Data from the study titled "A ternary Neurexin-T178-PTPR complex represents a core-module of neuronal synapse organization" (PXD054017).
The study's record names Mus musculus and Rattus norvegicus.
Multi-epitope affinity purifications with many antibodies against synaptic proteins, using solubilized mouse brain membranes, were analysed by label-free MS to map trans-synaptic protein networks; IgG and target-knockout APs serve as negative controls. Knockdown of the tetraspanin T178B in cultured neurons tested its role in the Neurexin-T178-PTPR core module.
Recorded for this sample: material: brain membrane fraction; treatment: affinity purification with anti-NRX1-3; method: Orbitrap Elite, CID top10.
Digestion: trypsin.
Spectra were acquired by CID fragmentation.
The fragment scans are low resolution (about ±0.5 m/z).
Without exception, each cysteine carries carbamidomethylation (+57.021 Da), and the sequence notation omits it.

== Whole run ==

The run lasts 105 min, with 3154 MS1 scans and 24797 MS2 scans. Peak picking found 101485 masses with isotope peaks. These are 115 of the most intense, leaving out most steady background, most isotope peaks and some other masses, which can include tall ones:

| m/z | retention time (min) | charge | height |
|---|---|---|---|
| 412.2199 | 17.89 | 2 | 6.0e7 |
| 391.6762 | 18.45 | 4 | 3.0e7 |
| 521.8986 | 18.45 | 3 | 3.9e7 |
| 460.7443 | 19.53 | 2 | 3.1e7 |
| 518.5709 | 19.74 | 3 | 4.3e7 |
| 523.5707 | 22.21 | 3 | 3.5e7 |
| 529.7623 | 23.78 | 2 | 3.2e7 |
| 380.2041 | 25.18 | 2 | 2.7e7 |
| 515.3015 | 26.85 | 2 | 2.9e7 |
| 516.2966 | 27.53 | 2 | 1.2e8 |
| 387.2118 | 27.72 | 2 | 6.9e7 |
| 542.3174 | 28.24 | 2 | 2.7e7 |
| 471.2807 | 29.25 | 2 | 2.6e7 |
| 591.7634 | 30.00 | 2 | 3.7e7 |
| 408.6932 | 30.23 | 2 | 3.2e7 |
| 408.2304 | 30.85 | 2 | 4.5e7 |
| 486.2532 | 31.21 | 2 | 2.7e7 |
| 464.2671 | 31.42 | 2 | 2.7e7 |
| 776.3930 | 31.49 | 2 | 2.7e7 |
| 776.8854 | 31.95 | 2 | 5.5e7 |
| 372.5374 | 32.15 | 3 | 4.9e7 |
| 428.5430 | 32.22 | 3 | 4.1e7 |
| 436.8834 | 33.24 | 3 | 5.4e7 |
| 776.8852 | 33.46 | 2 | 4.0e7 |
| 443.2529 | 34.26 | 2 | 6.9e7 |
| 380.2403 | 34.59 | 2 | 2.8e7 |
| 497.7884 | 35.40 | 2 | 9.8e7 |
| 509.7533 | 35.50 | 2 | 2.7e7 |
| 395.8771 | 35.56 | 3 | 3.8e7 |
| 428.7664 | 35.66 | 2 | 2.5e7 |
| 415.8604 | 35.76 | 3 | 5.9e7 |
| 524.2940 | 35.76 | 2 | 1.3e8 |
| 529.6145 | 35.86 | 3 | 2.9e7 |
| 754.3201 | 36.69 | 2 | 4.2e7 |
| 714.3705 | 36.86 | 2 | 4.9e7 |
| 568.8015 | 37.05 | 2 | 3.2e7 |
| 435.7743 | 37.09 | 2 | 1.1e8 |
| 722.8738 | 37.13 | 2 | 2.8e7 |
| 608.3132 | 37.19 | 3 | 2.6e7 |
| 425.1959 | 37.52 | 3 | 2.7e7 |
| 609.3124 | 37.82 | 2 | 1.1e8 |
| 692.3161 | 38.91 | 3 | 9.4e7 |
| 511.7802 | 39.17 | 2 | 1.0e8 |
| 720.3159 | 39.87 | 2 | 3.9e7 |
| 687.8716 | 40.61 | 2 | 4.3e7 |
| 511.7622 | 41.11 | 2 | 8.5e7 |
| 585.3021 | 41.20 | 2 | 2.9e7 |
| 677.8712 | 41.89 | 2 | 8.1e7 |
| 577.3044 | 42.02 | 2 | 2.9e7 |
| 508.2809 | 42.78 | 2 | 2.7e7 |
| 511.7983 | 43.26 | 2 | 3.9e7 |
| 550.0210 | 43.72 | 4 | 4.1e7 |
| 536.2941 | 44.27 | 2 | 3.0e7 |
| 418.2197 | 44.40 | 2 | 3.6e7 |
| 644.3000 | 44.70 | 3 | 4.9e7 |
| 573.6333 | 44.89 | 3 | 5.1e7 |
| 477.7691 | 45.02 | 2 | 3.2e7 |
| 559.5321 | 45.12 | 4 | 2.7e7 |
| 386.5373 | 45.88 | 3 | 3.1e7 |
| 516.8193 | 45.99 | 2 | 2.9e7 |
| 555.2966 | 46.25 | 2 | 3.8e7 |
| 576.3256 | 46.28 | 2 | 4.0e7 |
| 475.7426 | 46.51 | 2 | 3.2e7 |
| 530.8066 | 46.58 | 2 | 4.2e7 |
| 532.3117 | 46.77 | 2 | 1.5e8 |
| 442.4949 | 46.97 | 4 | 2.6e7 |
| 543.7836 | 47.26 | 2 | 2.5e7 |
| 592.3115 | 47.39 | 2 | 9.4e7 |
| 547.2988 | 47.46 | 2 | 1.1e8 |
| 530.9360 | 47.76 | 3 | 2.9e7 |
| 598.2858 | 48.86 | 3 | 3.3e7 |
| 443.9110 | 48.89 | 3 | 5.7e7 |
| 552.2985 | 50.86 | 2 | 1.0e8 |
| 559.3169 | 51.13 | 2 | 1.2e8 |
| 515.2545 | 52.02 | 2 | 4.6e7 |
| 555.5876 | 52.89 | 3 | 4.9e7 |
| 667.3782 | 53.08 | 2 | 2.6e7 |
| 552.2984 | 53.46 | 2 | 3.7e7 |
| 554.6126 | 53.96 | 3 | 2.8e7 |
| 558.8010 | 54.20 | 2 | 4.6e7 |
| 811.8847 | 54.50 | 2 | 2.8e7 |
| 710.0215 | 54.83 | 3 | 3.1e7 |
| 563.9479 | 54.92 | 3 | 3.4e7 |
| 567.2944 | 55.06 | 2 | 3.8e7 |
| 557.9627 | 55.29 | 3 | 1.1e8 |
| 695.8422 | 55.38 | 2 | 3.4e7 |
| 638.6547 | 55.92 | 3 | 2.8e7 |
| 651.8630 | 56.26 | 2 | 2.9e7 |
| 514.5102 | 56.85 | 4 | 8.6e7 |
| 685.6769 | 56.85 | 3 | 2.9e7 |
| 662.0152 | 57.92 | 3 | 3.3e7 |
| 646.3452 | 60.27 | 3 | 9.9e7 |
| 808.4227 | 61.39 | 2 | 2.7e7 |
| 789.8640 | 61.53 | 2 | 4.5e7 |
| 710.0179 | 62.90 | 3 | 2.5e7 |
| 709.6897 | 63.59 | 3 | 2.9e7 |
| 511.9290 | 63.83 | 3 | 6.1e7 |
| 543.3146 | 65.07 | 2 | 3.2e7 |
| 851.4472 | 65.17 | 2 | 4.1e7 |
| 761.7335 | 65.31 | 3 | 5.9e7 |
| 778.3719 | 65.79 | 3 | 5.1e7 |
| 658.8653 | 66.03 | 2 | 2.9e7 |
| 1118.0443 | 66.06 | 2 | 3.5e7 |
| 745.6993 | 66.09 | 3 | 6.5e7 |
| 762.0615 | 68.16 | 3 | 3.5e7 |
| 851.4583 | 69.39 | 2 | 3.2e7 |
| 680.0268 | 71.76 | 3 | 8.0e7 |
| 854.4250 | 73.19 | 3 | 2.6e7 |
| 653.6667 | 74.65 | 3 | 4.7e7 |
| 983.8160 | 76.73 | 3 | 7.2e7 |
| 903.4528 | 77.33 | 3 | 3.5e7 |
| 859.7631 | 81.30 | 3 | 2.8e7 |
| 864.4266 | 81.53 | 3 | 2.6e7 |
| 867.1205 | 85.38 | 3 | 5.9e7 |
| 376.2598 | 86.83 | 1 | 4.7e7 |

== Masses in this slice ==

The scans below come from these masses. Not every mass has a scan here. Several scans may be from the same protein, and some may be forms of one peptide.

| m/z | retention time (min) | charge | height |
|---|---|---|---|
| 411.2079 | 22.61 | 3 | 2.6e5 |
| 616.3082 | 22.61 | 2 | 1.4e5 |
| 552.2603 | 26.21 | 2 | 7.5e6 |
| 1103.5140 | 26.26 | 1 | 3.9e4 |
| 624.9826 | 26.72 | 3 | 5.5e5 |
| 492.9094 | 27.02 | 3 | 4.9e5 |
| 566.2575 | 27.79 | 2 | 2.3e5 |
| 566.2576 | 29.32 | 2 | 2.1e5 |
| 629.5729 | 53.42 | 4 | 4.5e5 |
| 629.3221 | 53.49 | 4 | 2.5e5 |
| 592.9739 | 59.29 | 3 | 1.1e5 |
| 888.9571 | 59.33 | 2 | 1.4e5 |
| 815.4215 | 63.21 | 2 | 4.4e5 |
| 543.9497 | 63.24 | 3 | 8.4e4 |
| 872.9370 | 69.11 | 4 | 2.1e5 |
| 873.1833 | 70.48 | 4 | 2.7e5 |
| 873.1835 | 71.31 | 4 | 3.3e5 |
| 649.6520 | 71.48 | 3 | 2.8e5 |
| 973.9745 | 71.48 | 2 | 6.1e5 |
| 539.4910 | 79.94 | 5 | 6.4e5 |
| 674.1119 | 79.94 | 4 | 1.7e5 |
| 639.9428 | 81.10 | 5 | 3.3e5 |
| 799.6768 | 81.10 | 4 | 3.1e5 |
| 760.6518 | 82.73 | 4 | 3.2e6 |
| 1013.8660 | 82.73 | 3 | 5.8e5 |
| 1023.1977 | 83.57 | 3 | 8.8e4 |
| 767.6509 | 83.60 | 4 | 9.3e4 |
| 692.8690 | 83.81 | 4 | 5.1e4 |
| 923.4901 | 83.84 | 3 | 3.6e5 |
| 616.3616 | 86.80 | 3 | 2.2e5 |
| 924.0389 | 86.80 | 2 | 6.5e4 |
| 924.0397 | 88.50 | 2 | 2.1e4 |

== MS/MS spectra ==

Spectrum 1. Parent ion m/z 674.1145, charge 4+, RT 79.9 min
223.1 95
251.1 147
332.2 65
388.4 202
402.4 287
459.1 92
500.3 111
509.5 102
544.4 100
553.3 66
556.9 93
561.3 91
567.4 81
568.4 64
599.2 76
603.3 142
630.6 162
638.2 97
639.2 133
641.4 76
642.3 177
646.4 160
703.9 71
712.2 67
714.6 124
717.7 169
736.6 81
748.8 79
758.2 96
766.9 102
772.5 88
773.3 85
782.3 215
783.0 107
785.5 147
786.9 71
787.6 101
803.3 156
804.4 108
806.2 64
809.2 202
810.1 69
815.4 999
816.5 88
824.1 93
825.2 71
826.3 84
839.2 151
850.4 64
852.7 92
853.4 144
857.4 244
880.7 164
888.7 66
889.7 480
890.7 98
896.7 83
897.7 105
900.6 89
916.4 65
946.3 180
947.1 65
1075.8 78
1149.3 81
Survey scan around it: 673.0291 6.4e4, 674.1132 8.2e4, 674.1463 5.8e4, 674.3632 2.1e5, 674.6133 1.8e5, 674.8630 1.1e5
Interpreted peaks: y4 at 544.4 | y6 at 787.6 | y7 at 900.6 | y14^2+ at 839.2 | y15^2+ at 889.7 | y16^2+ at 946.3 | y21^3+ at 815.4 | b2 at 251.1 | b7 at 803.3 | b7^2+ at 402.4 | b8 at 916.4 | b8^2+ at 459.1 | b9^2+ at 509.5 | b11^2+ at 630.6 | b14^2+ at 766.9 | b15^2+ at 824.1 | b16^2+ at 897.7 | b19^2+ at 1075.8 | b20^2+ at 1149.3 | y5-H2O at 641.4 | y5-NH3 at 642.3 | b3-H2O at 332.2 | b13-H2O^2+ at 714.6 | a2 at 223.1 | b19^3+ or y12^2+ at 717.7 | y13^2+ or y20^3+ at 782.3
Leading candidate: HIVVCGHITLESVSNFLKDFLHK - near certain

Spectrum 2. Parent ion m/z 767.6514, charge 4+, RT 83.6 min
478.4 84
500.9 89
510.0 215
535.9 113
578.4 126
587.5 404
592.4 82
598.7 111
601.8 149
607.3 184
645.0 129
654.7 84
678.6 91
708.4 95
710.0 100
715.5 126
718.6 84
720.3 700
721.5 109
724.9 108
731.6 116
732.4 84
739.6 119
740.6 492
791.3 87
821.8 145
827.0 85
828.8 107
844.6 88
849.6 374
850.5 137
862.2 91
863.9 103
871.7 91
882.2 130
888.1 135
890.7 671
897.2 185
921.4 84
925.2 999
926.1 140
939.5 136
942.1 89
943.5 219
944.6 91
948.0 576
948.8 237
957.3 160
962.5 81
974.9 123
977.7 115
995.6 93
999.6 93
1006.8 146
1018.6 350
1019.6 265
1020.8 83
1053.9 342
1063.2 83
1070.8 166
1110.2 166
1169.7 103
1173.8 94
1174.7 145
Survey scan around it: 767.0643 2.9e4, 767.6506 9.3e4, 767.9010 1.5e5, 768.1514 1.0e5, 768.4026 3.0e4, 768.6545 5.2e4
Interpreted peaks: y4 at 478.4 | y5 at 607.3 | y6 at 720.3 | y7 at 849.6 | y8 at 962.5 | y10 at 1173.8 | y10^2+ at 587.5 | y14^2+ at 827.0 | y16^2+ at 957.3 | y17^2+ at 1006.8 | y18^2+ at 1063.2 | b6 at 715.5 | b8 at 943.5 | b12^2+ at 708.4 | b15^2+ at 890.7 | b16^2+ at 948.0 | b18^2+ at 1053.9 | b19^2+ at 1110.2 | b19^3+ at 740.6 | b20^2+ at 1174.7 | y7 isotope at 850.5 | b8 isotope at 944.6
Leading candidate: DRDDVNVEIVFLHNIS(fo)PNLELEALFK - very likely

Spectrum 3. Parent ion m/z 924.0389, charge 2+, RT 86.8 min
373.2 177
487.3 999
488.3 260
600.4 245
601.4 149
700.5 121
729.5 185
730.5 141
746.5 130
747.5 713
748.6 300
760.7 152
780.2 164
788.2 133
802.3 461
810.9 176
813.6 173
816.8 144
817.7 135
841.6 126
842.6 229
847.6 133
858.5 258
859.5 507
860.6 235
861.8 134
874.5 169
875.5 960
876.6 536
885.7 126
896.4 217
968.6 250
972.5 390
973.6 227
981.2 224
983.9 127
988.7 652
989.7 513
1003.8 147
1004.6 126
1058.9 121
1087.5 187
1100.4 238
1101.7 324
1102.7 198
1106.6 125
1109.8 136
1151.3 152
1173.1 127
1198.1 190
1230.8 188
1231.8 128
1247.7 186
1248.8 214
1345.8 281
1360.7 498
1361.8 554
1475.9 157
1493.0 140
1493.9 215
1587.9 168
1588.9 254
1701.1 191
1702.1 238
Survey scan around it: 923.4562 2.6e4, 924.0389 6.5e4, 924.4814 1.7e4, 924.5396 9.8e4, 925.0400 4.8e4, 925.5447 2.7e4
Interpreted peaks: y3 at 373.2 | y4 at 487.3 | y5 at 600.4 | y6 at 747.5 | y7 at 875.5 | y8 at 988.7 | y9 at 1101.7 | y10 at 1230.8 | y11 at 1345.8 | y12 at 1493.0 | y13^2+ at 810.9 | b6 at 746.5 | b7 at 859.5 | b8 at 972.5 | b9 at 1100.4 | b10 at 1247.7 | b11 at 1360.7 | b13 at 1587.9 | b14 at 1701.1 | y12-NH3 at 1475.9 | y6-H2O or b6-NH3 at 729.5 | y7-NH3 or y14-H2O^2+ at 858.5 | y4 isotope at 488.3 | y6 isotope at 748.6 | b7 isotope at 860.6 | y7 isotope at 876.6 | b8 isotope at 973.6 | y8 isotope at 989.7 | y9 isotope at 1102.7 | y10 isotope at 1231.8 | b14 isotope at 1702.1
Leading candidate: LIQFS(fo)EILQFLNILK - very likely

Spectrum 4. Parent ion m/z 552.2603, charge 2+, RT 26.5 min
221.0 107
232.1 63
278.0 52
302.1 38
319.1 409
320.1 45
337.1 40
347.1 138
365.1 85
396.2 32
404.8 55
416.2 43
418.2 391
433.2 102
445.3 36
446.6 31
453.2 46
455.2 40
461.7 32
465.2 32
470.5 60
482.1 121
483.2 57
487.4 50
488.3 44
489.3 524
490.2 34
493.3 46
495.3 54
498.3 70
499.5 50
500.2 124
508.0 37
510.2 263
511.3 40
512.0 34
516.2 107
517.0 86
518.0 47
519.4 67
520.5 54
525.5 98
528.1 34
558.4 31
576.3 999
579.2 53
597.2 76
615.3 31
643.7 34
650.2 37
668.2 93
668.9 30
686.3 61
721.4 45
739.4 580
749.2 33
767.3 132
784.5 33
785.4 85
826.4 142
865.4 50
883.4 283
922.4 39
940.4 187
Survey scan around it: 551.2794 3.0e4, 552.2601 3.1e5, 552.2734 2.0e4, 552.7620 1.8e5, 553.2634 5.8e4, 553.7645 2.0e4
Interpreted peaks: y2 at 232.1 | y3 at 319.1 | y4 at 418.2 | y5 at 489.3 | y6 at 576.3 | y7 at 739.4 | y8 at 826.4 | y9 at 883.4 | y10 at 940.4 | b2 at 221.0 | b3 at 278.0 | b4 at 365.1 | b6 at 615.3 | b7 at 686.3 | b8 at 785.4 | y7-H2O at 721.4 | y9-H2O at 865.4 | y9-H2O^2+ at 433.2 | y10-H2O at 922.4 | b4-H2O at 347.1 | b5-H2O at 510.2 | b6-H2O at 597.2 | b7-H2O at 668.2 | b8-H2O at 767.3 | a4 at 337.1 | a5 at 500.2 | y5 isotope at 490.2 | b5-H2O isotope at 511.3
Leading candidate: YGGSYSAVSGR - near certain

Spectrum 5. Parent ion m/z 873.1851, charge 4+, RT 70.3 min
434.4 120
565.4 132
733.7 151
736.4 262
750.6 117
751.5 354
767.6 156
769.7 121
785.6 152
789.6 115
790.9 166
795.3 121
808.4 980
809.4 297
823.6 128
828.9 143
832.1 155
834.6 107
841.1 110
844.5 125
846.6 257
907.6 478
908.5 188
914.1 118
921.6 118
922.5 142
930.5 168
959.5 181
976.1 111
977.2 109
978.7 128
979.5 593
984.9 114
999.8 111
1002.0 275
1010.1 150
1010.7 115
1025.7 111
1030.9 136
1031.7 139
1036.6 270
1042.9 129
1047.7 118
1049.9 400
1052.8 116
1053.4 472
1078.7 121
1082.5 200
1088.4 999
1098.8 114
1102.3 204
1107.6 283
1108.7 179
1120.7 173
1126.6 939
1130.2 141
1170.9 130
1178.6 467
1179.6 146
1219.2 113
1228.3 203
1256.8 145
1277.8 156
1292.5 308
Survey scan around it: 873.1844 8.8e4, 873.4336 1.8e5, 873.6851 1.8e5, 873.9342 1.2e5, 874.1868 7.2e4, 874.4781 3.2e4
Interpreted peaks: y4 at 434.4 | y5 at 565.4 | y6 at 751.5 | y7 at 808.4 | y8 at 907.6 | y9 at 1036.6 | y10 at 1107.6 | y11 at 1178.6 | y12 at 1277.8 | y20^2+ at 1102.3 | y30^3+ at 1049.9 | y31^3+ at 1088.4 | y32^3+ at 1126.6 | b25^2+ at 1292.5 | y19^2+ or b30^3+ at 1053.4 | y7 isotope at 809.4 | y8 isotope at 908.5 | y10 isotope at 1108.7 | y11 isotope at 1179.6
Leading candidate: INN(deam)GSSQADGTLKPVDEKEEVVAAEVGWMTSVK - likely / IN(deam)NGSSQADGTLKPVDEKEEVVAAEVGWMTSVK - long shot / INNGSSQADGTLKPVDEKEEVVAAEVGWMTSVK picked at isotope +1 - long shot / INNGSSQ(deam)ADGTLKPVDEKEEVVAAEVGWMTSVK - long shot

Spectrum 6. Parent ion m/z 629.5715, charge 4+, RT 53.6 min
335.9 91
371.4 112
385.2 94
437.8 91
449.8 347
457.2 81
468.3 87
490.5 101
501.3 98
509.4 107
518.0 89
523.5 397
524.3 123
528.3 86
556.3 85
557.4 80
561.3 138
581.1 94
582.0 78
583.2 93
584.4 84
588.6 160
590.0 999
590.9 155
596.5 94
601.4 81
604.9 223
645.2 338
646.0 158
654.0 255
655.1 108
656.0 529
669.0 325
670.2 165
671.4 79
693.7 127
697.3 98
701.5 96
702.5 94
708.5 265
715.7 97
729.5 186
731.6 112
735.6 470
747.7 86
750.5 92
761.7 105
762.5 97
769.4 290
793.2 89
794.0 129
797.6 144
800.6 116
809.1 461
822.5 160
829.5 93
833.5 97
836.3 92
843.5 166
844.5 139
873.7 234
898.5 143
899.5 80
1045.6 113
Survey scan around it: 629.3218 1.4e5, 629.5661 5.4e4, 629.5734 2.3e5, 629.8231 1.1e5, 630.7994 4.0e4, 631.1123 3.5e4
Interpreted peaks: y6 at 708.5 | y7 at 822.5 | y9^2+ at 518.0 | y10^2+ at 561.3 | y11^2+ at 590.0 | y12^2+ at 654.0 | y13^2+ at 735.6 | y14^2+ at 809.1 | y15^2+ at 873.7 | b5^2+ at 335.9 | b6 at 769.4 | b6^2+ at 385.2 | b7 at 898.5 | b7^2+ at 449.8 | b8 at 1045.6 | b8^2+ at 523.5 | b9^2+ at 604.9 | b10^2+ at 669.0 | b11^2+ at 697.3 | y4-NH3 at 457.2 | b7 isotope at 899.5
Leading candidate: RHFTQVEFYQGSVLNPHDLAR picked at isotope +1 - near certain

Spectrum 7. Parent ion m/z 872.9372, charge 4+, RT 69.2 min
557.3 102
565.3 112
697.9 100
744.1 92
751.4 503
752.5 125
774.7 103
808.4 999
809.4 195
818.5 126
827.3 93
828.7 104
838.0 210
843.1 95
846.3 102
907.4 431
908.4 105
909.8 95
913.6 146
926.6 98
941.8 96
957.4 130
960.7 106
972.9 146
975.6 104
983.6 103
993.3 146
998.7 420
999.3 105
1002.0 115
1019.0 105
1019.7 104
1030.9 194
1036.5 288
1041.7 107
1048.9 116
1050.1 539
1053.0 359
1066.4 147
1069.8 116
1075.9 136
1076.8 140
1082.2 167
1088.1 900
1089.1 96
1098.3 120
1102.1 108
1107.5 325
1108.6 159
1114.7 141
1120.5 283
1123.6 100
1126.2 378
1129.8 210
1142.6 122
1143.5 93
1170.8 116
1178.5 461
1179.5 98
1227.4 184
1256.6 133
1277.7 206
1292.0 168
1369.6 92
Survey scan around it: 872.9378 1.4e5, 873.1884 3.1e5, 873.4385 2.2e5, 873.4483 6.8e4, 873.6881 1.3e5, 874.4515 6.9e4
Interpreted peaks: y5 at 565.3 | y6 at 751.4 | y7 at 808.4 | y8 at 907.4 | y9 at 1036.5 | y10 at 1107.5 | y11 at 1178.5 | y12 at 1277.7 | y20^2+ at 1102.1 | y30^3+ at 1050.1 | y31^3+ at 1088.1 | y32^3+ at 1126.2 | b27^2+ at 1369.6 | b19-H2O^2+ at 983.6 | y6 isotope at 752.5 | y7 isotope at 809.4 | y8 isotope at 908.4 | y10 isotope at 1108.6 | y11 isotope at 1179.5
Leading candidate: INNGSSQADGTLKPVDEKEEVVAAEVGWMTSVK - near certain

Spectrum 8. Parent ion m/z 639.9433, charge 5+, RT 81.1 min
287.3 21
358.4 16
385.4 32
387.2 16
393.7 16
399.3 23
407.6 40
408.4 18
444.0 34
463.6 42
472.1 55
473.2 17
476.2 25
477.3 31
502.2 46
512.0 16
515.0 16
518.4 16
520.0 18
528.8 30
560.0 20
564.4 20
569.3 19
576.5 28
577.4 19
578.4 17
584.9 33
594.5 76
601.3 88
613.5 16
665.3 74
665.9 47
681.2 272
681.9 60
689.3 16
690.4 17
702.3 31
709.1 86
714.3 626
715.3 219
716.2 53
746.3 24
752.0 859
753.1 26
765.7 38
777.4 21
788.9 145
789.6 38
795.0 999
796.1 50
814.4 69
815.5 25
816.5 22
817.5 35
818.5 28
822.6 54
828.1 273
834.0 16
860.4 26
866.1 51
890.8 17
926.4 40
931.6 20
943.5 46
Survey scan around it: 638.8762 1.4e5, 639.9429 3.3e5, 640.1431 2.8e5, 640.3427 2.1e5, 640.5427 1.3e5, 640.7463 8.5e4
Interpreted peaks: y12^2+ at 709.1 | y14^2+ at 822.6 | y17^3+ at 681.2 | y18^3+ at 714.3 | y19^3+ at 752.0 | y20^3+ at 795.0 | y21^3+ at 828.1 | b4 at 502.2 | b5 at 601.3 | b7 at 814.4 | b8 at 943.5 | y20-H2O^3+ at 788.9 | b8-NH3 at 926.4 | b7 isotope at 815.5
Leading candidate: DRDDVNVEIVFLHNISPNLELEALFKR - near certain

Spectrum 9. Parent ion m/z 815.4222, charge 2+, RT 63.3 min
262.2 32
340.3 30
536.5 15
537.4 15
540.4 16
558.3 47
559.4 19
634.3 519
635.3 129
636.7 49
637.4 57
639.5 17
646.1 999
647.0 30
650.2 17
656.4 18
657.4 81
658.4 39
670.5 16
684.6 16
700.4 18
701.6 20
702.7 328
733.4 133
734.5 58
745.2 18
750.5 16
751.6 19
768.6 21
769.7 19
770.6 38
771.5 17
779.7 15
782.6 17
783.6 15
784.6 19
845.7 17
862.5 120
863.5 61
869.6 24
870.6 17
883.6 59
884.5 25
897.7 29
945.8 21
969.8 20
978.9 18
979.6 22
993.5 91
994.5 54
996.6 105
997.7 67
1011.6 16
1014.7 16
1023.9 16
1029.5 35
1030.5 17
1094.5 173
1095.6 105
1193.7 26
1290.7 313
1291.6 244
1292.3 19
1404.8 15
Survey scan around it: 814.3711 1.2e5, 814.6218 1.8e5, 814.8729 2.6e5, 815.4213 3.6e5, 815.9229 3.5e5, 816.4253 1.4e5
Interpreted peaks: y2 at 262.2 | y5 at 634.3 | y6 at 733.4 | y7 at 862.5 | y8 at 993.5 | y9 at 1094.5 | y10 at 1193.7 | y11 at 1290.7 | y11^2+ at 646.1 | y12^2+ at 702.7 | b3 at 340.3 | b6 at 637.4 | b7 at 768.6 | b8 at 897.7 | b9 at 996.6 | b9-NH3 at 979.6 | a8 at 869.6 | y5 isotope at 635.3 | y6 isotope at 734.5 | y7 isotope at 863.5 | y8 isotope at 994.5 | b9 isotope at 997.7 | y9 isotope at 1095.6 | y11 isotope at 1291.6
Leading candidate: LIIPVTMEVPCDSR - near certain

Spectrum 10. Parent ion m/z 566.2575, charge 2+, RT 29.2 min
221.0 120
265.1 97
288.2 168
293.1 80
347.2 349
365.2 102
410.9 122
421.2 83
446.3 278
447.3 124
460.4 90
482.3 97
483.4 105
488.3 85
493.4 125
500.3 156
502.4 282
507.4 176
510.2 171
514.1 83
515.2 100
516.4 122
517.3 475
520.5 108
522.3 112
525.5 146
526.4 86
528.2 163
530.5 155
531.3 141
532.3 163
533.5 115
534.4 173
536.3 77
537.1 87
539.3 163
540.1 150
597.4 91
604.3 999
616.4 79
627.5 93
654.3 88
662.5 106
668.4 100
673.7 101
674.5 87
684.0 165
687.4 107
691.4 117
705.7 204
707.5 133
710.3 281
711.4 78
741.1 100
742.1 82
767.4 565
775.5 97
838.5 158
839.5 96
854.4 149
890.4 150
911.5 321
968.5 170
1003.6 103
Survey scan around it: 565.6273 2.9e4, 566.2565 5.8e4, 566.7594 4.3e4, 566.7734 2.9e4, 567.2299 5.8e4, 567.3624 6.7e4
Against scan 4, this peptide measures about 27.99 Da heavier. Recurring here: that scan's b2 and b4. Shifted by that mass: scan 4's y3 to 347.2, y4 to 446.3, y5 to 517.3, y6 to 604.3, y7 to 767.4.
Interpreted peaks: y3 at 347.2 | y4 at 446.3 | y5 at 517.3 | y6 at 604.3 | y7 at 767.4 | y8 at 854.4 | y9 at 911.5 | y10 at 968.5 | b2 at 221.0 | b4 at 365.2 | b5 at 528.2 | b5-H2O at 510.2 | b6-H2O at 597.4 | b7-H2O at 668.4 | y5-NH3 or a5 at 500.3
Leading candidate: YGGSYSAVS(fo)GR - very likely

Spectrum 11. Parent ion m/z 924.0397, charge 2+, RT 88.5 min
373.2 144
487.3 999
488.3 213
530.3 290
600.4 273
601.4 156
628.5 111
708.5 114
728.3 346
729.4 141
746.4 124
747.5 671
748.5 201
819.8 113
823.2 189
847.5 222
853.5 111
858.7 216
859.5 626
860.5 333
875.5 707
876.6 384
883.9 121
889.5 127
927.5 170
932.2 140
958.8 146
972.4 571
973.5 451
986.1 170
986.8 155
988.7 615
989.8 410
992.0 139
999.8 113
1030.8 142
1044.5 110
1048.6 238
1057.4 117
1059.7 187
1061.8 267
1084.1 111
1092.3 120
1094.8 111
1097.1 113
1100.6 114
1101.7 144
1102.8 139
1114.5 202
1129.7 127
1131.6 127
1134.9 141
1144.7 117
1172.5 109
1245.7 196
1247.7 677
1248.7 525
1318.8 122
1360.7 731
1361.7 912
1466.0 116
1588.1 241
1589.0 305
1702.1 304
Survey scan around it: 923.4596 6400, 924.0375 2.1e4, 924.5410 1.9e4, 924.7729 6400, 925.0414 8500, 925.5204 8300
Same precursor as scan 3, but 2 min later. A modification may sit on another residue here, which would move the fragments between the two sites. Shared peaks include scan 3's b11, y3, y4, y5, y6, y7, y8 and y9.
Interpreted peaks: y3 at 373.2 | y4 at 487.3 | y5 at 600.4 | y6 at 747.5 | y7 at 875.5 | y8 at 988.7 | y9 at 1101.7 | y14^2+ at 853.5 | b4 at 530.3 | b6 at 746.4 | b7 at 859.5 | b8 at 972.4 | b9 at 1100.6 | b10 at 1247.7 | b11 at 1360.7 | b6-H2O at 728.3 | y4 isotope at 488.3 | y6 isotope at 748.5 | b7 isotope at 860.5 | y7 isotope at 876.6 | b8 isotope at 973.5 | y8 isotope at 989.8 | b10 isotope at 1248.7
Leading candidate: (fo)-LIQFSEILQFLNILK - very likely

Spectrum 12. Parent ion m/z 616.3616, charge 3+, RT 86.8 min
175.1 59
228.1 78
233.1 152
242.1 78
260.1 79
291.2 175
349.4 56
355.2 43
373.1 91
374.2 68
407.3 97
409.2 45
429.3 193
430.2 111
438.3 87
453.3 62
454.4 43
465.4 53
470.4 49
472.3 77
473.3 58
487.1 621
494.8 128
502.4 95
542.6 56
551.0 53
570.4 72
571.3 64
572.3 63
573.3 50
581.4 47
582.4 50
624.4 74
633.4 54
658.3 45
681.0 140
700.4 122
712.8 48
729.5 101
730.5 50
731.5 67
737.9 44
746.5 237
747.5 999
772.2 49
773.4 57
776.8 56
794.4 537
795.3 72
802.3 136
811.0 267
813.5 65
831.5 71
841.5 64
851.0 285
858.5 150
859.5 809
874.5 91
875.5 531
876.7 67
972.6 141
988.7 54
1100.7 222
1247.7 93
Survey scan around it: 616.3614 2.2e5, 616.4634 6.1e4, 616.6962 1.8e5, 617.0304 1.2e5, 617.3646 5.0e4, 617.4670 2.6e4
Interpreted peaks: y2 at 260.1 | y6 at 747.5 | y7 at 875.5 | y7^2+ at 438.3 | y8 at 988.7 | y8^2+ at 494.8 | y13^2+ at 811.0 | b4 at 502.4 | b6 at 746.5 | b7 at 859.5 | b8 at 972.6 | b8^2+ at 487.1 | b9 at 1100.7 | b9^2+ at 551.0 | b10 at 1247.7 | b10^2+ at 624.4 | b11^2+ at 681.0 | b13^2+ at 794.4 | b14^2+ at 851.0 | y4-NH3 at 470.4 | y7-NH3 or y14-H2O^2+ at 858.5 | y7 isotope at 876.7
Leading candidate: LIQFS(fo)EILQFLNILK - toss-up

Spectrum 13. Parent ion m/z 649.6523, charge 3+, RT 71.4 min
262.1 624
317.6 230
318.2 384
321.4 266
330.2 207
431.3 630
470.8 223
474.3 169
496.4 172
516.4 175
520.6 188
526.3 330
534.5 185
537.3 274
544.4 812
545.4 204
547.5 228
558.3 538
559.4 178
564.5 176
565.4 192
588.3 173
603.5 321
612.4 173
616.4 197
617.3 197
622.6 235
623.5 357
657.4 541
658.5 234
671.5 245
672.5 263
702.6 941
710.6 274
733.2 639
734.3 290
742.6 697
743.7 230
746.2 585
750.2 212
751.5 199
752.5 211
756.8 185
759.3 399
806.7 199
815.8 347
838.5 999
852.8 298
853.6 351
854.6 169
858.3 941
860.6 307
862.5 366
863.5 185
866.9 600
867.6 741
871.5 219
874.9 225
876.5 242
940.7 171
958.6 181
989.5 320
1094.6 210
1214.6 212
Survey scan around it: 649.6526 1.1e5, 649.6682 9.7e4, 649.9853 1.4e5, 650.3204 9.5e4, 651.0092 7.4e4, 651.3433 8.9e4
Relative to scan 9, the neutral mass is about 317.11 Da heavier. Shared peaks include that scan's y2, y6, y7, y9 and y12^2+. Moved by the same mass: scan 9's b8 to 1214.6 (b11 here).
Interpreted peaks: y2 at 262.1 | y4 at 537.3 | y6 at 733.2 | y7 at 862.5 | y9 at 1094.6 | y12^2+ at 702.6 | y13^2+ at 759.3 | y14^2+ at 815.8 | b3 at 318.2 | b4 at 431.3 | b5 at 544.4 | b8 at 853.6 | b11 at 1214.6 | y5-H2O at 616.4 | b5-H2O at 526.3 | b10-H2O^2+ at 534.5 | b6 or b12^2+ at 657.4 | b5 isotope at 545.4 | y6 isotope at 734.3 | b8 isotope at 854.6 | y7 isotope at 863.5
Leading candidate: MDALIIPVTMEVPCDSR - near certain

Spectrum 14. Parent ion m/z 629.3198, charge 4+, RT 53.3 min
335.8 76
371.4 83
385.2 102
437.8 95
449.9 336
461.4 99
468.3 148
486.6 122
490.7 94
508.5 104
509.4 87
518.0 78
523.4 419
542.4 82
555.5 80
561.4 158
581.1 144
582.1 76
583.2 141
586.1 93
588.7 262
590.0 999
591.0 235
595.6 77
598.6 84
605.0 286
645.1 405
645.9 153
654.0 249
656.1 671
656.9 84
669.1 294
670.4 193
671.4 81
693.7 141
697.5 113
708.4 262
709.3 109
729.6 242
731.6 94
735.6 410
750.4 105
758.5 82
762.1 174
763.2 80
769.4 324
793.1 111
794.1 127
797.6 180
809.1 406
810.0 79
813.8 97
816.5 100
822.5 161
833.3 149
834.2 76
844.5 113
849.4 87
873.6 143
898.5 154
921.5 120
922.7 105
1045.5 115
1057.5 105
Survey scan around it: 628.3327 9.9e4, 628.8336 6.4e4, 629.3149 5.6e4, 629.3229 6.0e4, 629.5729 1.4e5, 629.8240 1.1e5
Interpreted peaks: y6 at 708.4 | y7 at 822.5 | y8^2+ at 468.3 | y9^2+ at 518.0 | y10^2+ at 561.4 | y11^2+ at 590.0 | y12^2+ at 654.0 | y13^2+ at 735.6 | y14^2+ at 809.1 | y15^2+ at 873.6 | b4 at 542.4 | b5 at 670.4 | b5^2+ at 335.8 | b6 at 769.4 | b6^2+ at 385.2 | b7 at 898.5 | b7^2+ at 449.9 | b8 at 1045.5 | b8^2+ at 523.4 | b9^2+ at 605.0 | b10^2+ at 669.1 | b11^2+ at 697.5 | b5 isotope at 671.4 | y6 isotope at 709.3
Leading candidate: RHFTQVEFYQGSVLNPHDLAR - near certain

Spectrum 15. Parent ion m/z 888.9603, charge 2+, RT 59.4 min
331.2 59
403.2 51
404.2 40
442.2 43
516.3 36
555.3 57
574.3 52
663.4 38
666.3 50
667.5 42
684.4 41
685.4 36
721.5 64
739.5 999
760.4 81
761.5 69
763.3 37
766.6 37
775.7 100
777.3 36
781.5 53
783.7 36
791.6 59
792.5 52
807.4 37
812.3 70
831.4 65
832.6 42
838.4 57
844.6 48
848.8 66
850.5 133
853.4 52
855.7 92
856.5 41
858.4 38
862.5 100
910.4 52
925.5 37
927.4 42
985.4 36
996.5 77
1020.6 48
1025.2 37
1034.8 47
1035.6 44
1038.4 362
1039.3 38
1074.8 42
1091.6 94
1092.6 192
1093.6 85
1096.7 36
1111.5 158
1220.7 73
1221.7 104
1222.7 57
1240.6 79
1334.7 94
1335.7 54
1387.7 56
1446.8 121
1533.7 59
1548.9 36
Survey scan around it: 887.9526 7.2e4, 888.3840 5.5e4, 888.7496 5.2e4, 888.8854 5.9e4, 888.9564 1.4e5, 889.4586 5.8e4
Interpreted peaks: y3 at 331.2 | y7 at 739.5 | y9 at 996.5 | y10 at 1111.5 | y11 at 1240.6 | y12 at 1387.7 | y13^2+ at 775.7 | b5 at 666.3 | b6 at 781.5 | b7 at 910.4 | b8 at 1038.4 | b12 at 1446.8 | y7-H2O at 721.5 | y8-NH3 at 850.5 | b6-H2O at 763.3 | b8-H2O at 1020.6 | b8 isotope at 1039.3
Leading candidate: LIYFEDEQPPTLSPK - near certain

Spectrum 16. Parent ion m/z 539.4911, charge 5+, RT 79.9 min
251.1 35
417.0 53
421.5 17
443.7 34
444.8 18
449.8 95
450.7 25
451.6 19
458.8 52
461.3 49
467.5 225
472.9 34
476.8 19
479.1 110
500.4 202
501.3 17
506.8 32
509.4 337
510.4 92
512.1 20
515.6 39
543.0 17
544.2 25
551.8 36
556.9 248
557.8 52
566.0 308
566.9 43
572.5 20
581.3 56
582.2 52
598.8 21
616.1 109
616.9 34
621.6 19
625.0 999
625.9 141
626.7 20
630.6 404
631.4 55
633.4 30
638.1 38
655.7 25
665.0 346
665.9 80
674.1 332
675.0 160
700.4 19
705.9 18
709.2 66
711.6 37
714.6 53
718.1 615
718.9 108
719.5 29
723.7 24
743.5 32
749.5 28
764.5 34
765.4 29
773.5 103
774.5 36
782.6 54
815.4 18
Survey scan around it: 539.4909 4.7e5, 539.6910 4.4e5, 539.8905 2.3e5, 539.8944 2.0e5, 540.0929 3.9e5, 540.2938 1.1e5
Same neutral mass as scan 1, in a different charge state and at about the same time. Recurring here: scan 1's b2, b9^2+ and b11^2+.
Interpreted peaks: y10^2+ at 625.0 | y12^2+ at 718.1 | y12^3+ at 479.1 | b2 at 251.1 | b9^2+ at 509.4 | b10^2+ at 566.0 | b11^2+ at 630.6 | b12^2+ at 674.1 | y13-H2O^2+ at 773.5 | b12-H2O^2+ at 665.0 | b12^3+ or b8-H2O^2+ at 449.8
Leading candidate: HIVVCGHITLESVSNFLKDFLHK - near certain

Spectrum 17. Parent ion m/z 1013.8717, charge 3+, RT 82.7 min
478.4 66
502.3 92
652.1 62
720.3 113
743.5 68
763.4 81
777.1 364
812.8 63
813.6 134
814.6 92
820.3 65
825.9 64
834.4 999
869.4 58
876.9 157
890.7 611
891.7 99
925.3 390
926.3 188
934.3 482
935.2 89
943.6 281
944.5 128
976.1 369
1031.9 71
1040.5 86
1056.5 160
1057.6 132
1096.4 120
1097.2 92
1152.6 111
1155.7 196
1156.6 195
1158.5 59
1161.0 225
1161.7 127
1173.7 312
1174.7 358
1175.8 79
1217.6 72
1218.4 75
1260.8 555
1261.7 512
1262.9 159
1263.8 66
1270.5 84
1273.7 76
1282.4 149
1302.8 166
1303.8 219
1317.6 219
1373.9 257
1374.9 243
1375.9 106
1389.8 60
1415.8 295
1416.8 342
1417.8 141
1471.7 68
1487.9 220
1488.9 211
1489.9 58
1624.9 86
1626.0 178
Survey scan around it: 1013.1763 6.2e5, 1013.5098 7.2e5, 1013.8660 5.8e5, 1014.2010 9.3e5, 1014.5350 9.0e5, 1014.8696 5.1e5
Compared with scan 2, the neutral mass is about 27.98 Da lighter. The peaks in common include that scan's b15^2+, y4 and y10. Shifted by that mass, divided by the ion's charge: that scan's b16^2+ to 934.3, b19^2+ to 1096.4, b20^2+ to 1161.0.
Interpreted peaks: y4 at 478.4 | y10 at 1173.7 | y11 at 1260.8 | y12 at 1373.9 | y13 at 1487.9 | y14 at 1624.9 | y15^2+ at 869.4 | b4 at 502.3 | b9 at 1056.5 | b10 at 1155.7 | b11 at 1302.8 | b11^2+ at 652.1 | b12 at 1415.8 | b13^2+ at 777.1 | b14^2+ at 834.4 | b15^2+ at 890.7 | b16^2+ at 934.3 | b19^2+ at 1096.4 | b20^2+ at 1161.0 | b23^2+ at 1317.6 | b9 isotope at 1057.6 | y11 isotope at 1261.7 | y12 isotope at 1374.9 | y13 isotope at 1488.9
Leading candidate: DRDDVNVEIVFLHNISPNLELEALFK - very likely

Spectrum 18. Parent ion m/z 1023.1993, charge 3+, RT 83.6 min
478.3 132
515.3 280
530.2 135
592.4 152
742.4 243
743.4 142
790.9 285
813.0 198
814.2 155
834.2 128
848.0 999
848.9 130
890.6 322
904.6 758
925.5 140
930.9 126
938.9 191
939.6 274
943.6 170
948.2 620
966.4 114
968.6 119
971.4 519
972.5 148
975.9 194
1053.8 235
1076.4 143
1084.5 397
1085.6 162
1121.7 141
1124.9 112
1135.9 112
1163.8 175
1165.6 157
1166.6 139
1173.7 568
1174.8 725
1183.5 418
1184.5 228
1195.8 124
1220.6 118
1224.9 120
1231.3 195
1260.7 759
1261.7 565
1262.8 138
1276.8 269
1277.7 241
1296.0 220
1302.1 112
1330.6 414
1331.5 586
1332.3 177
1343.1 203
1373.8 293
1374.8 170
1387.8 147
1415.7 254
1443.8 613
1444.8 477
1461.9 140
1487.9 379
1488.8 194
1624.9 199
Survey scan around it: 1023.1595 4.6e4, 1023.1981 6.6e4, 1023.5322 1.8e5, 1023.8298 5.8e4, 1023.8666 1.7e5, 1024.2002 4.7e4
The same neutral mass as scan 2, in a different charge state and at about the same time. A modification may sit on another residue here, which would move the fragments between the two sites. Shared peaks include scan 2's b16^2+, b18^2+, b20^2+, y4 and y10.
Interpreted peaks: y4 at 478.3 | y10 at 1173.7 | y11 at 1260.7 | y12 at 1373.8 | y13 at 1487.9 | y14 at 1624.9 | y14^2+ at 813.0 | y21^2+ at 1220.6 | b4 at 530.2 | b8 at 971.4 | b9 at 1084.5 | b10 at 1183.5 | b10^2+ at 592.4 | b11 at 1330.6 | b12 at 1443.8 | b13^2+ at 790.9 | b14^2+ at 848.0 | b15^2+ at 904.6 | b16^2+ at 948.2 | b18^2+ at 1053.8 | b20^2+ at 1174.8 | b21^2+ at 1231.3 | b22^2+ at 1296.0 | b23^2+ at 1331.5 | b24^2+ at 1387.8 | a12 at 1415.7 | b10-H2O or b20-H2O^2+ at 1165.6 | b8 isotope at 972.5 | b9 isotope at 1085.6 | b10 isotope at 1184.5 | y11 isotope at 1261.7 | y12 isotope at 1374.8 | b12 isotope at 1444.8 | y13 isotope at 1488.8
Leading candidate: (fo)-DRDDVNVEIVFLHNISPNLELEALFK - likely

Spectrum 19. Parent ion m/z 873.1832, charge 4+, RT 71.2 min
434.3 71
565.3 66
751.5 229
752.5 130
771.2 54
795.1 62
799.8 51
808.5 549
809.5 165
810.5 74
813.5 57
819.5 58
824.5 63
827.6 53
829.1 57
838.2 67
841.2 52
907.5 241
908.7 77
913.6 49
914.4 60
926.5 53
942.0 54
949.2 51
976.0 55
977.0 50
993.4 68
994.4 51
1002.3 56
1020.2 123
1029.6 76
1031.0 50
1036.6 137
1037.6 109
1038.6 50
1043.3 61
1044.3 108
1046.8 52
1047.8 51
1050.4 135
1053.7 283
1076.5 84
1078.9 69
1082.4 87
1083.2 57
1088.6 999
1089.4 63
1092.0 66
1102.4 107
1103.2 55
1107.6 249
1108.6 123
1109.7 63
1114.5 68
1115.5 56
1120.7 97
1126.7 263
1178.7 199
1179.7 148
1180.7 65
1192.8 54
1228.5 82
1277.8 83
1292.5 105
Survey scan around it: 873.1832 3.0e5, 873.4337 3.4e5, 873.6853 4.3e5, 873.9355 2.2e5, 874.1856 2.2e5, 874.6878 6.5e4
Compared with scan 7, the neutral mass is about 0.98 Da heavier. Recurring here: that scan's y6, y7, y8, y9, y10, y11, y12 and y20^2+.
Interpreted peaks: y4 at 434.3 | y5 at 565.3 | y6 at 751.5 | y7 at 808.5 | y8 at 907.5 | y9 at 1036.6 | y10 at 1107.6 | y11 at 1178.7 | y12 at 1277.8 | y19^2+ at 1053.7 | y20^2+ at 1102.4 | y31^3+ at 1088.6 | b25^2+ at 1292.5 | b11-NH3 at 1029.6 | b31^3+ or y31-H2O^3+ at 1082.4 | y6 isotope at 752.5 | y7 isotope at 809.5 | y8 isotope at 908.7 | y9 isotope at 1037.6 | y10 isotope at 1108.6 | y11 isotope at 1179.7
Leading candidate: INN(deam)GSSQADGTLKPVDEKEEVVAAEVGWMTSVK - likely / IN(deam)NGSSQADGTLKPVDEKEEVVAAEVGWMTSVK - long shot / INNGSSQ(deam)ADGTLKPVDEKEEVVAAEVGWMTSVK - long shot

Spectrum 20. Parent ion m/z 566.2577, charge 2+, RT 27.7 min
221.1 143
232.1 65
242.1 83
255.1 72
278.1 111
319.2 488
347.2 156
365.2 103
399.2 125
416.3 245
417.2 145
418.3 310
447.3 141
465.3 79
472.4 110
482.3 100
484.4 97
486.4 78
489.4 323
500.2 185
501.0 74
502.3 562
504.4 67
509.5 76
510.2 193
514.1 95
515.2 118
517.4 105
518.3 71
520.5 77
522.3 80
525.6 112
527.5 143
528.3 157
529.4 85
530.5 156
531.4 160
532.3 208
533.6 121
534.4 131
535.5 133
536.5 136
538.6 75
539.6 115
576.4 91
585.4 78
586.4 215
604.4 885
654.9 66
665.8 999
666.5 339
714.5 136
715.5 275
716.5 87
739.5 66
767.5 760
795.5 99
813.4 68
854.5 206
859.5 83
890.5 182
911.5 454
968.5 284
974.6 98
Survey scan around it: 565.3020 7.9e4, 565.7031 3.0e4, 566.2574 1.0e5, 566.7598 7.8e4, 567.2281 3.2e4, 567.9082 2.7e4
Same precursor as scan 10, but 2 min earlier. A modification may sit on another residue here, which would move the fragments between the two sites. Shared peaks include that scan's b2, b4, b5, y6, y7, y8, y9 and y10.
Interpreted peaks: y2 at 232.1 | y3 at 319.2 | y4 at 418.3 | y5 at 489.4 | y6 at 604.4 | y7 at 767.5 | y8 at 854.5 | y9 at 911.5 | y10 at 968.5 | b2 at 221.1 | b3 at 278.1 | b4 at 365.2 | b5 at 528.3 | b7 at 714.5 | b8 at 813.4 | y6-H2O at 586.4 | b4-H2O at 347.2 | b5-H2O at 510.2 | b8-H2O at 795.5
Leading candidate: YGGSYS(fo)AVSGR - very likely

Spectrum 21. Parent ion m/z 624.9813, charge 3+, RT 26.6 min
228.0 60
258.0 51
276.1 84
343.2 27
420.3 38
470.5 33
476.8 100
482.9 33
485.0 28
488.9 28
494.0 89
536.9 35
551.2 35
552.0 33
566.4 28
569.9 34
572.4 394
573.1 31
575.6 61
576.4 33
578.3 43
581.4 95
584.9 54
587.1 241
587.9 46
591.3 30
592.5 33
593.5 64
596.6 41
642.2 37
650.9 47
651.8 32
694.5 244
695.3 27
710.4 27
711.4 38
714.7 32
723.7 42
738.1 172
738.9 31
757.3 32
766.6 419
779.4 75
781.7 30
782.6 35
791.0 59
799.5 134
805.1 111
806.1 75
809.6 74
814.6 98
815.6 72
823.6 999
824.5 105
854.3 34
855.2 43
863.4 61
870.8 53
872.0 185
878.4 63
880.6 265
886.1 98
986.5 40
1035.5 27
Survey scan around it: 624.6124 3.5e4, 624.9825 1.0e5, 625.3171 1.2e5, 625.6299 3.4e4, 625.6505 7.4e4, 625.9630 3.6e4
Interpreted peaks: y2 at 276.1 | y9 at 986.5 | y9^2+ at 494.0 | y12^2+ at 650.9 | y13^2+ at 694.5 | y14^2+ at 738.1 | y15^2+ at 766.6 | y16^2+ at 823.6 | y17^2+ at 880.6 | b2 at 228.0 | b16^2+ at 799.5 | y16-H2O^2+ at 814.6 | y17-H2O^3+ at 581.4 | y11^2+ or y5 at 587.1
Leading candidate: INNGSSQADGTLKPVDEK - near certain

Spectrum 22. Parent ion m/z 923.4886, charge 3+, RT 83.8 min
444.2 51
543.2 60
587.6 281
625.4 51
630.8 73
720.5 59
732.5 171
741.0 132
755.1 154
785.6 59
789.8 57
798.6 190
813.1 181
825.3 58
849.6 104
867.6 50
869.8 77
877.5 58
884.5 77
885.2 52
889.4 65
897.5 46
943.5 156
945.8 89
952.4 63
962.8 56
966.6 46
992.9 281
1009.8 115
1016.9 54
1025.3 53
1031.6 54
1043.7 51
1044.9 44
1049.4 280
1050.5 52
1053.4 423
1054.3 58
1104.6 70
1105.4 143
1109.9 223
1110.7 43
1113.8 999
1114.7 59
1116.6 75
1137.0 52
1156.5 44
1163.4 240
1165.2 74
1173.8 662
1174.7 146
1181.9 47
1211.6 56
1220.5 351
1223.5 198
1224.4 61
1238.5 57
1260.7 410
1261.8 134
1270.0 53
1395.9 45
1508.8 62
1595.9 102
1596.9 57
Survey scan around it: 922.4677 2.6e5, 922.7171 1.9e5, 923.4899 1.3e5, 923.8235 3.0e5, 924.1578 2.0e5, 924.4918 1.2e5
Against scan 17, the neutral mass is about 271.15 Da lighter. Shared peaks include that scan's y10, y11 and y15^2+. Moved by the same mass, divided by the ion's charge: that scan's b9 to 785.6 (b7 here), b10 to 884.5 (b8 here), b11 to 1031.6 (b9 here), b15^2+ to 755.1 (b13^2+ here), b16^2+ to 798.6 (b14^2+ here).
Interpreted peaks: y6 at 720.5 | y7 at 849.6 | y8 at 962.8 | y10 at 1173.8 | y10^2+ at 587.6 | y11 at 1260.7 | y14^2+ at 813.1 | y15^2+ at 869.8 | y16^2+ at 943.5 | y17^2+ at 992.9 | y18^2+ at 1049.4 | y19^2+ at 1113.8 | y20^2+ at 1163.4 | y21^2+ at 1220.5 | y22^2+ at 1270.0 | b4 at 444.2 | b5 at 543.2 | b7 at 785.6 | b8 at 884.5 | b9 at 1031.6 | b12 at 1395.9 | b13 at 1508.8 | b13^2+ at 755.1 | b14 at 1595.9 | b14^2+ at 798.6 | b18^2+ at 1025.3 | b21^2+ at 1181.9 | b22^2+ at 1238.5 | b8-NH3 at 867.6 | y10 isotope at 1174.7 | y11 isotope at 1261.8 | b14 isotope at 1596.9
Leading candidate: DDVNVEIVFLHNISPNLELEALFK - near certain

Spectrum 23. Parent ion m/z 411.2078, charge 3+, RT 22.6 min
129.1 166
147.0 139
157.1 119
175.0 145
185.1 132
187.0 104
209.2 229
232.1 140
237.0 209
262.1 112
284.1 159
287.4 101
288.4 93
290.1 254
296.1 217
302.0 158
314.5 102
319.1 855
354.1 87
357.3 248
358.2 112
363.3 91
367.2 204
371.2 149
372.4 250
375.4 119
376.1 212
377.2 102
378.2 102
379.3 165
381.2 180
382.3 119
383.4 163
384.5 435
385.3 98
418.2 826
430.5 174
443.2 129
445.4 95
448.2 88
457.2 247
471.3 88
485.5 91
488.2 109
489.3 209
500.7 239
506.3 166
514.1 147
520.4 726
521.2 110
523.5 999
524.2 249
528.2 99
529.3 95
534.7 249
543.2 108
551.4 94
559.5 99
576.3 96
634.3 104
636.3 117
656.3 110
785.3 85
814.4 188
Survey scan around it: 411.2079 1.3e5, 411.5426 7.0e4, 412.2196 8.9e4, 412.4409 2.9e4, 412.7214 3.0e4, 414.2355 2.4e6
Against scan 4, this peptide measures about 128.10 Da heavier. Shared peaks include that scan's y2, y3, y4, y5 and y6. Moved by the same mass: that scan's b7 to 814.4 (b8 here).
Interpreted peaks: y1 at 175.0 | y2 at 232.1 | y3 at 319.1 | y4 at 418.2 | y5 at 489.3 | y6 at 576.3 | b6 at 656.3 | b7^2+ at 372.4 | b8 at 814.4 | b9^2+ at 457.2 | b10^2+ at 500.7 | y1-H2O at 157.1 | b11-H2O^2+ at 520.4
Leading candidate: KYGGSYSAVSGR - near certain

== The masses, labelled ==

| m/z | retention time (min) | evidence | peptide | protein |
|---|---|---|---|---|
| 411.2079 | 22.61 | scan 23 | KYGGSYSAVSGR | Kcnma1 |
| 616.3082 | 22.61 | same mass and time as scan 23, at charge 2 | KYGGSYSAVSGR | Kcnma1 |
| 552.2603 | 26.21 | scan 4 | YGGSYSAVSGR | Kcnma1 |
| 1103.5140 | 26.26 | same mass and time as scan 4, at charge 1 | YGGSYSAVSGR | Kcnma1 |
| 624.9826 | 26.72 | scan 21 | INNGSSQADGTLKPVDEK | Kcnma1 |
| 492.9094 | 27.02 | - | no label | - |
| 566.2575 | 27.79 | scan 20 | YGGSYS(fo)AVSGR | Kcnma1 |
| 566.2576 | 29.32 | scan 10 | YGGSYSAVS(fo)GR | Kcnma1 |
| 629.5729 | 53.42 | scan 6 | RHFTQVEFYQGSVLNPHDLAR picked at isotope +1 | Kcnma1 |
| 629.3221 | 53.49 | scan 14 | RHFTQVEFYQGSVLNPHDLAR | Kcnma1 |
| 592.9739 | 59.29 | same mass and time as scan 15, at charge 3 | LIYFEDEQPPTLSPK | a variant or close relative of Kcnma1 |
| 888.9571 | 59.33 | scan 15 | LIYFEDEQPPTLSPK | a variant or close relative of Kcnma1 |
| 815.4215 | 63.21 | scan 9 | LIIPVTMEVPCDSR | Kcnma1 |
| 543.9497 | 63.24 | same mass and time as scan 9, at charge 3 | LIIPVTMEVPCDSR | Kcnma1 |
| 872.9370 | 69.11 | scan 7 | INNGSSQADGTLKPVDEKEEVVAAEVGWMTSVK | Kcnma1 |
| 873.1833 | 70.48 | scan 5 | INN(deam)GSSQADGTLKPVDEKEEVVAAEVGWMTSVK (modification uncertain) | Kcnma1 |
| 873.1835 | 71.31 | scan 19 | INN(deam)GSSQADGTLKPVDEKEEVVAAEVGWMTSVK (site uncertain) | Kcnma1 |
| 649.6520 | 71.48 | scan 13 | MDALIIPVTMEVPCDSR | Kcnma1 |
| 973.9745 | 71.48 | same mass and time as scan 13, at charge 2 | MDALIIPVTMEVPCDSR | Kcnma1 |
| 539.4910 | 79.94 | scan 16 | HIVVCGHITLESVSNFLKDFLHK | Kcnma1 |
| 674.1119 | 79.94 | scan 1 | HIVVCGHITLESVSNFLKDFLHK | Kcnma1 |
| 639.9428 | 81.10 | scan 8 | DRDDVNVEIVFLHNISPNLELEALFKR | Kcnma1 |
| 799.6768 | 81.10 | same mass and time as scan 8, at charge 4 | DRDDVNVEIVFLHNISPNLELEALFKR | Kcnma1 |
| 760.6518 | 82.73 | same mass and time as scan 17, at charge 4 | DRDDVNVEIVFLHNISPNLELEALFK | Kcnma1 |
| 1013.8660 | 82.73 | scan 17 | DRDDVNVEIVFLHNISPNLELEALFK | Kcnma1 |
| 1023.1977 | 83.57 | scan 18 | (fo)-DRDDVNVEIVFLHNISPNLELEALFK (uncertain) | Kcnma1, if the peptide is right |
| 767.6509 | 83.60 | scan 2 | DRDDVNVEIVFLHNIS(fo)PNLELEALFK | Kcnma1 |
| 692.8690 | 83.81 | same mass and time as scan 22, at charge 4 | DDVNVEIVFLHNISPNLELEALFK | Kcnma1 |
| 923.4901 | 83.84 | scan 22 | DDVNVEIVFLHNISPNLELEALFK | Kcnma1 |
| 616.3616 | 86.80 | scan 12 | LIQFS(fo)EILQFLNILK (only a guess) | Kcnma1, if the peptide is right |
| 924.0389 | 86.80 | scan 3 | LIQFS(fo)EILQFLNILK | Kcnma1 |
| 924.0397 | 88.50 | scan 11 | (fo)-LIQFSEILQFLNILK | Kcnma1 |

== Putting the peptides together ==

- Scans 1, 2, 3, 4, 5, 6, 7, 8, 9, 10, 11, 13, 14, 15, 16, 17, 19, 20, 21, 22 and 23: 13 peptides of Calcium-activated potassium channel subunit alpha-1 (Kcnma1, Q08460) or of its close relatives. Scans 12 and 18 may belong here too.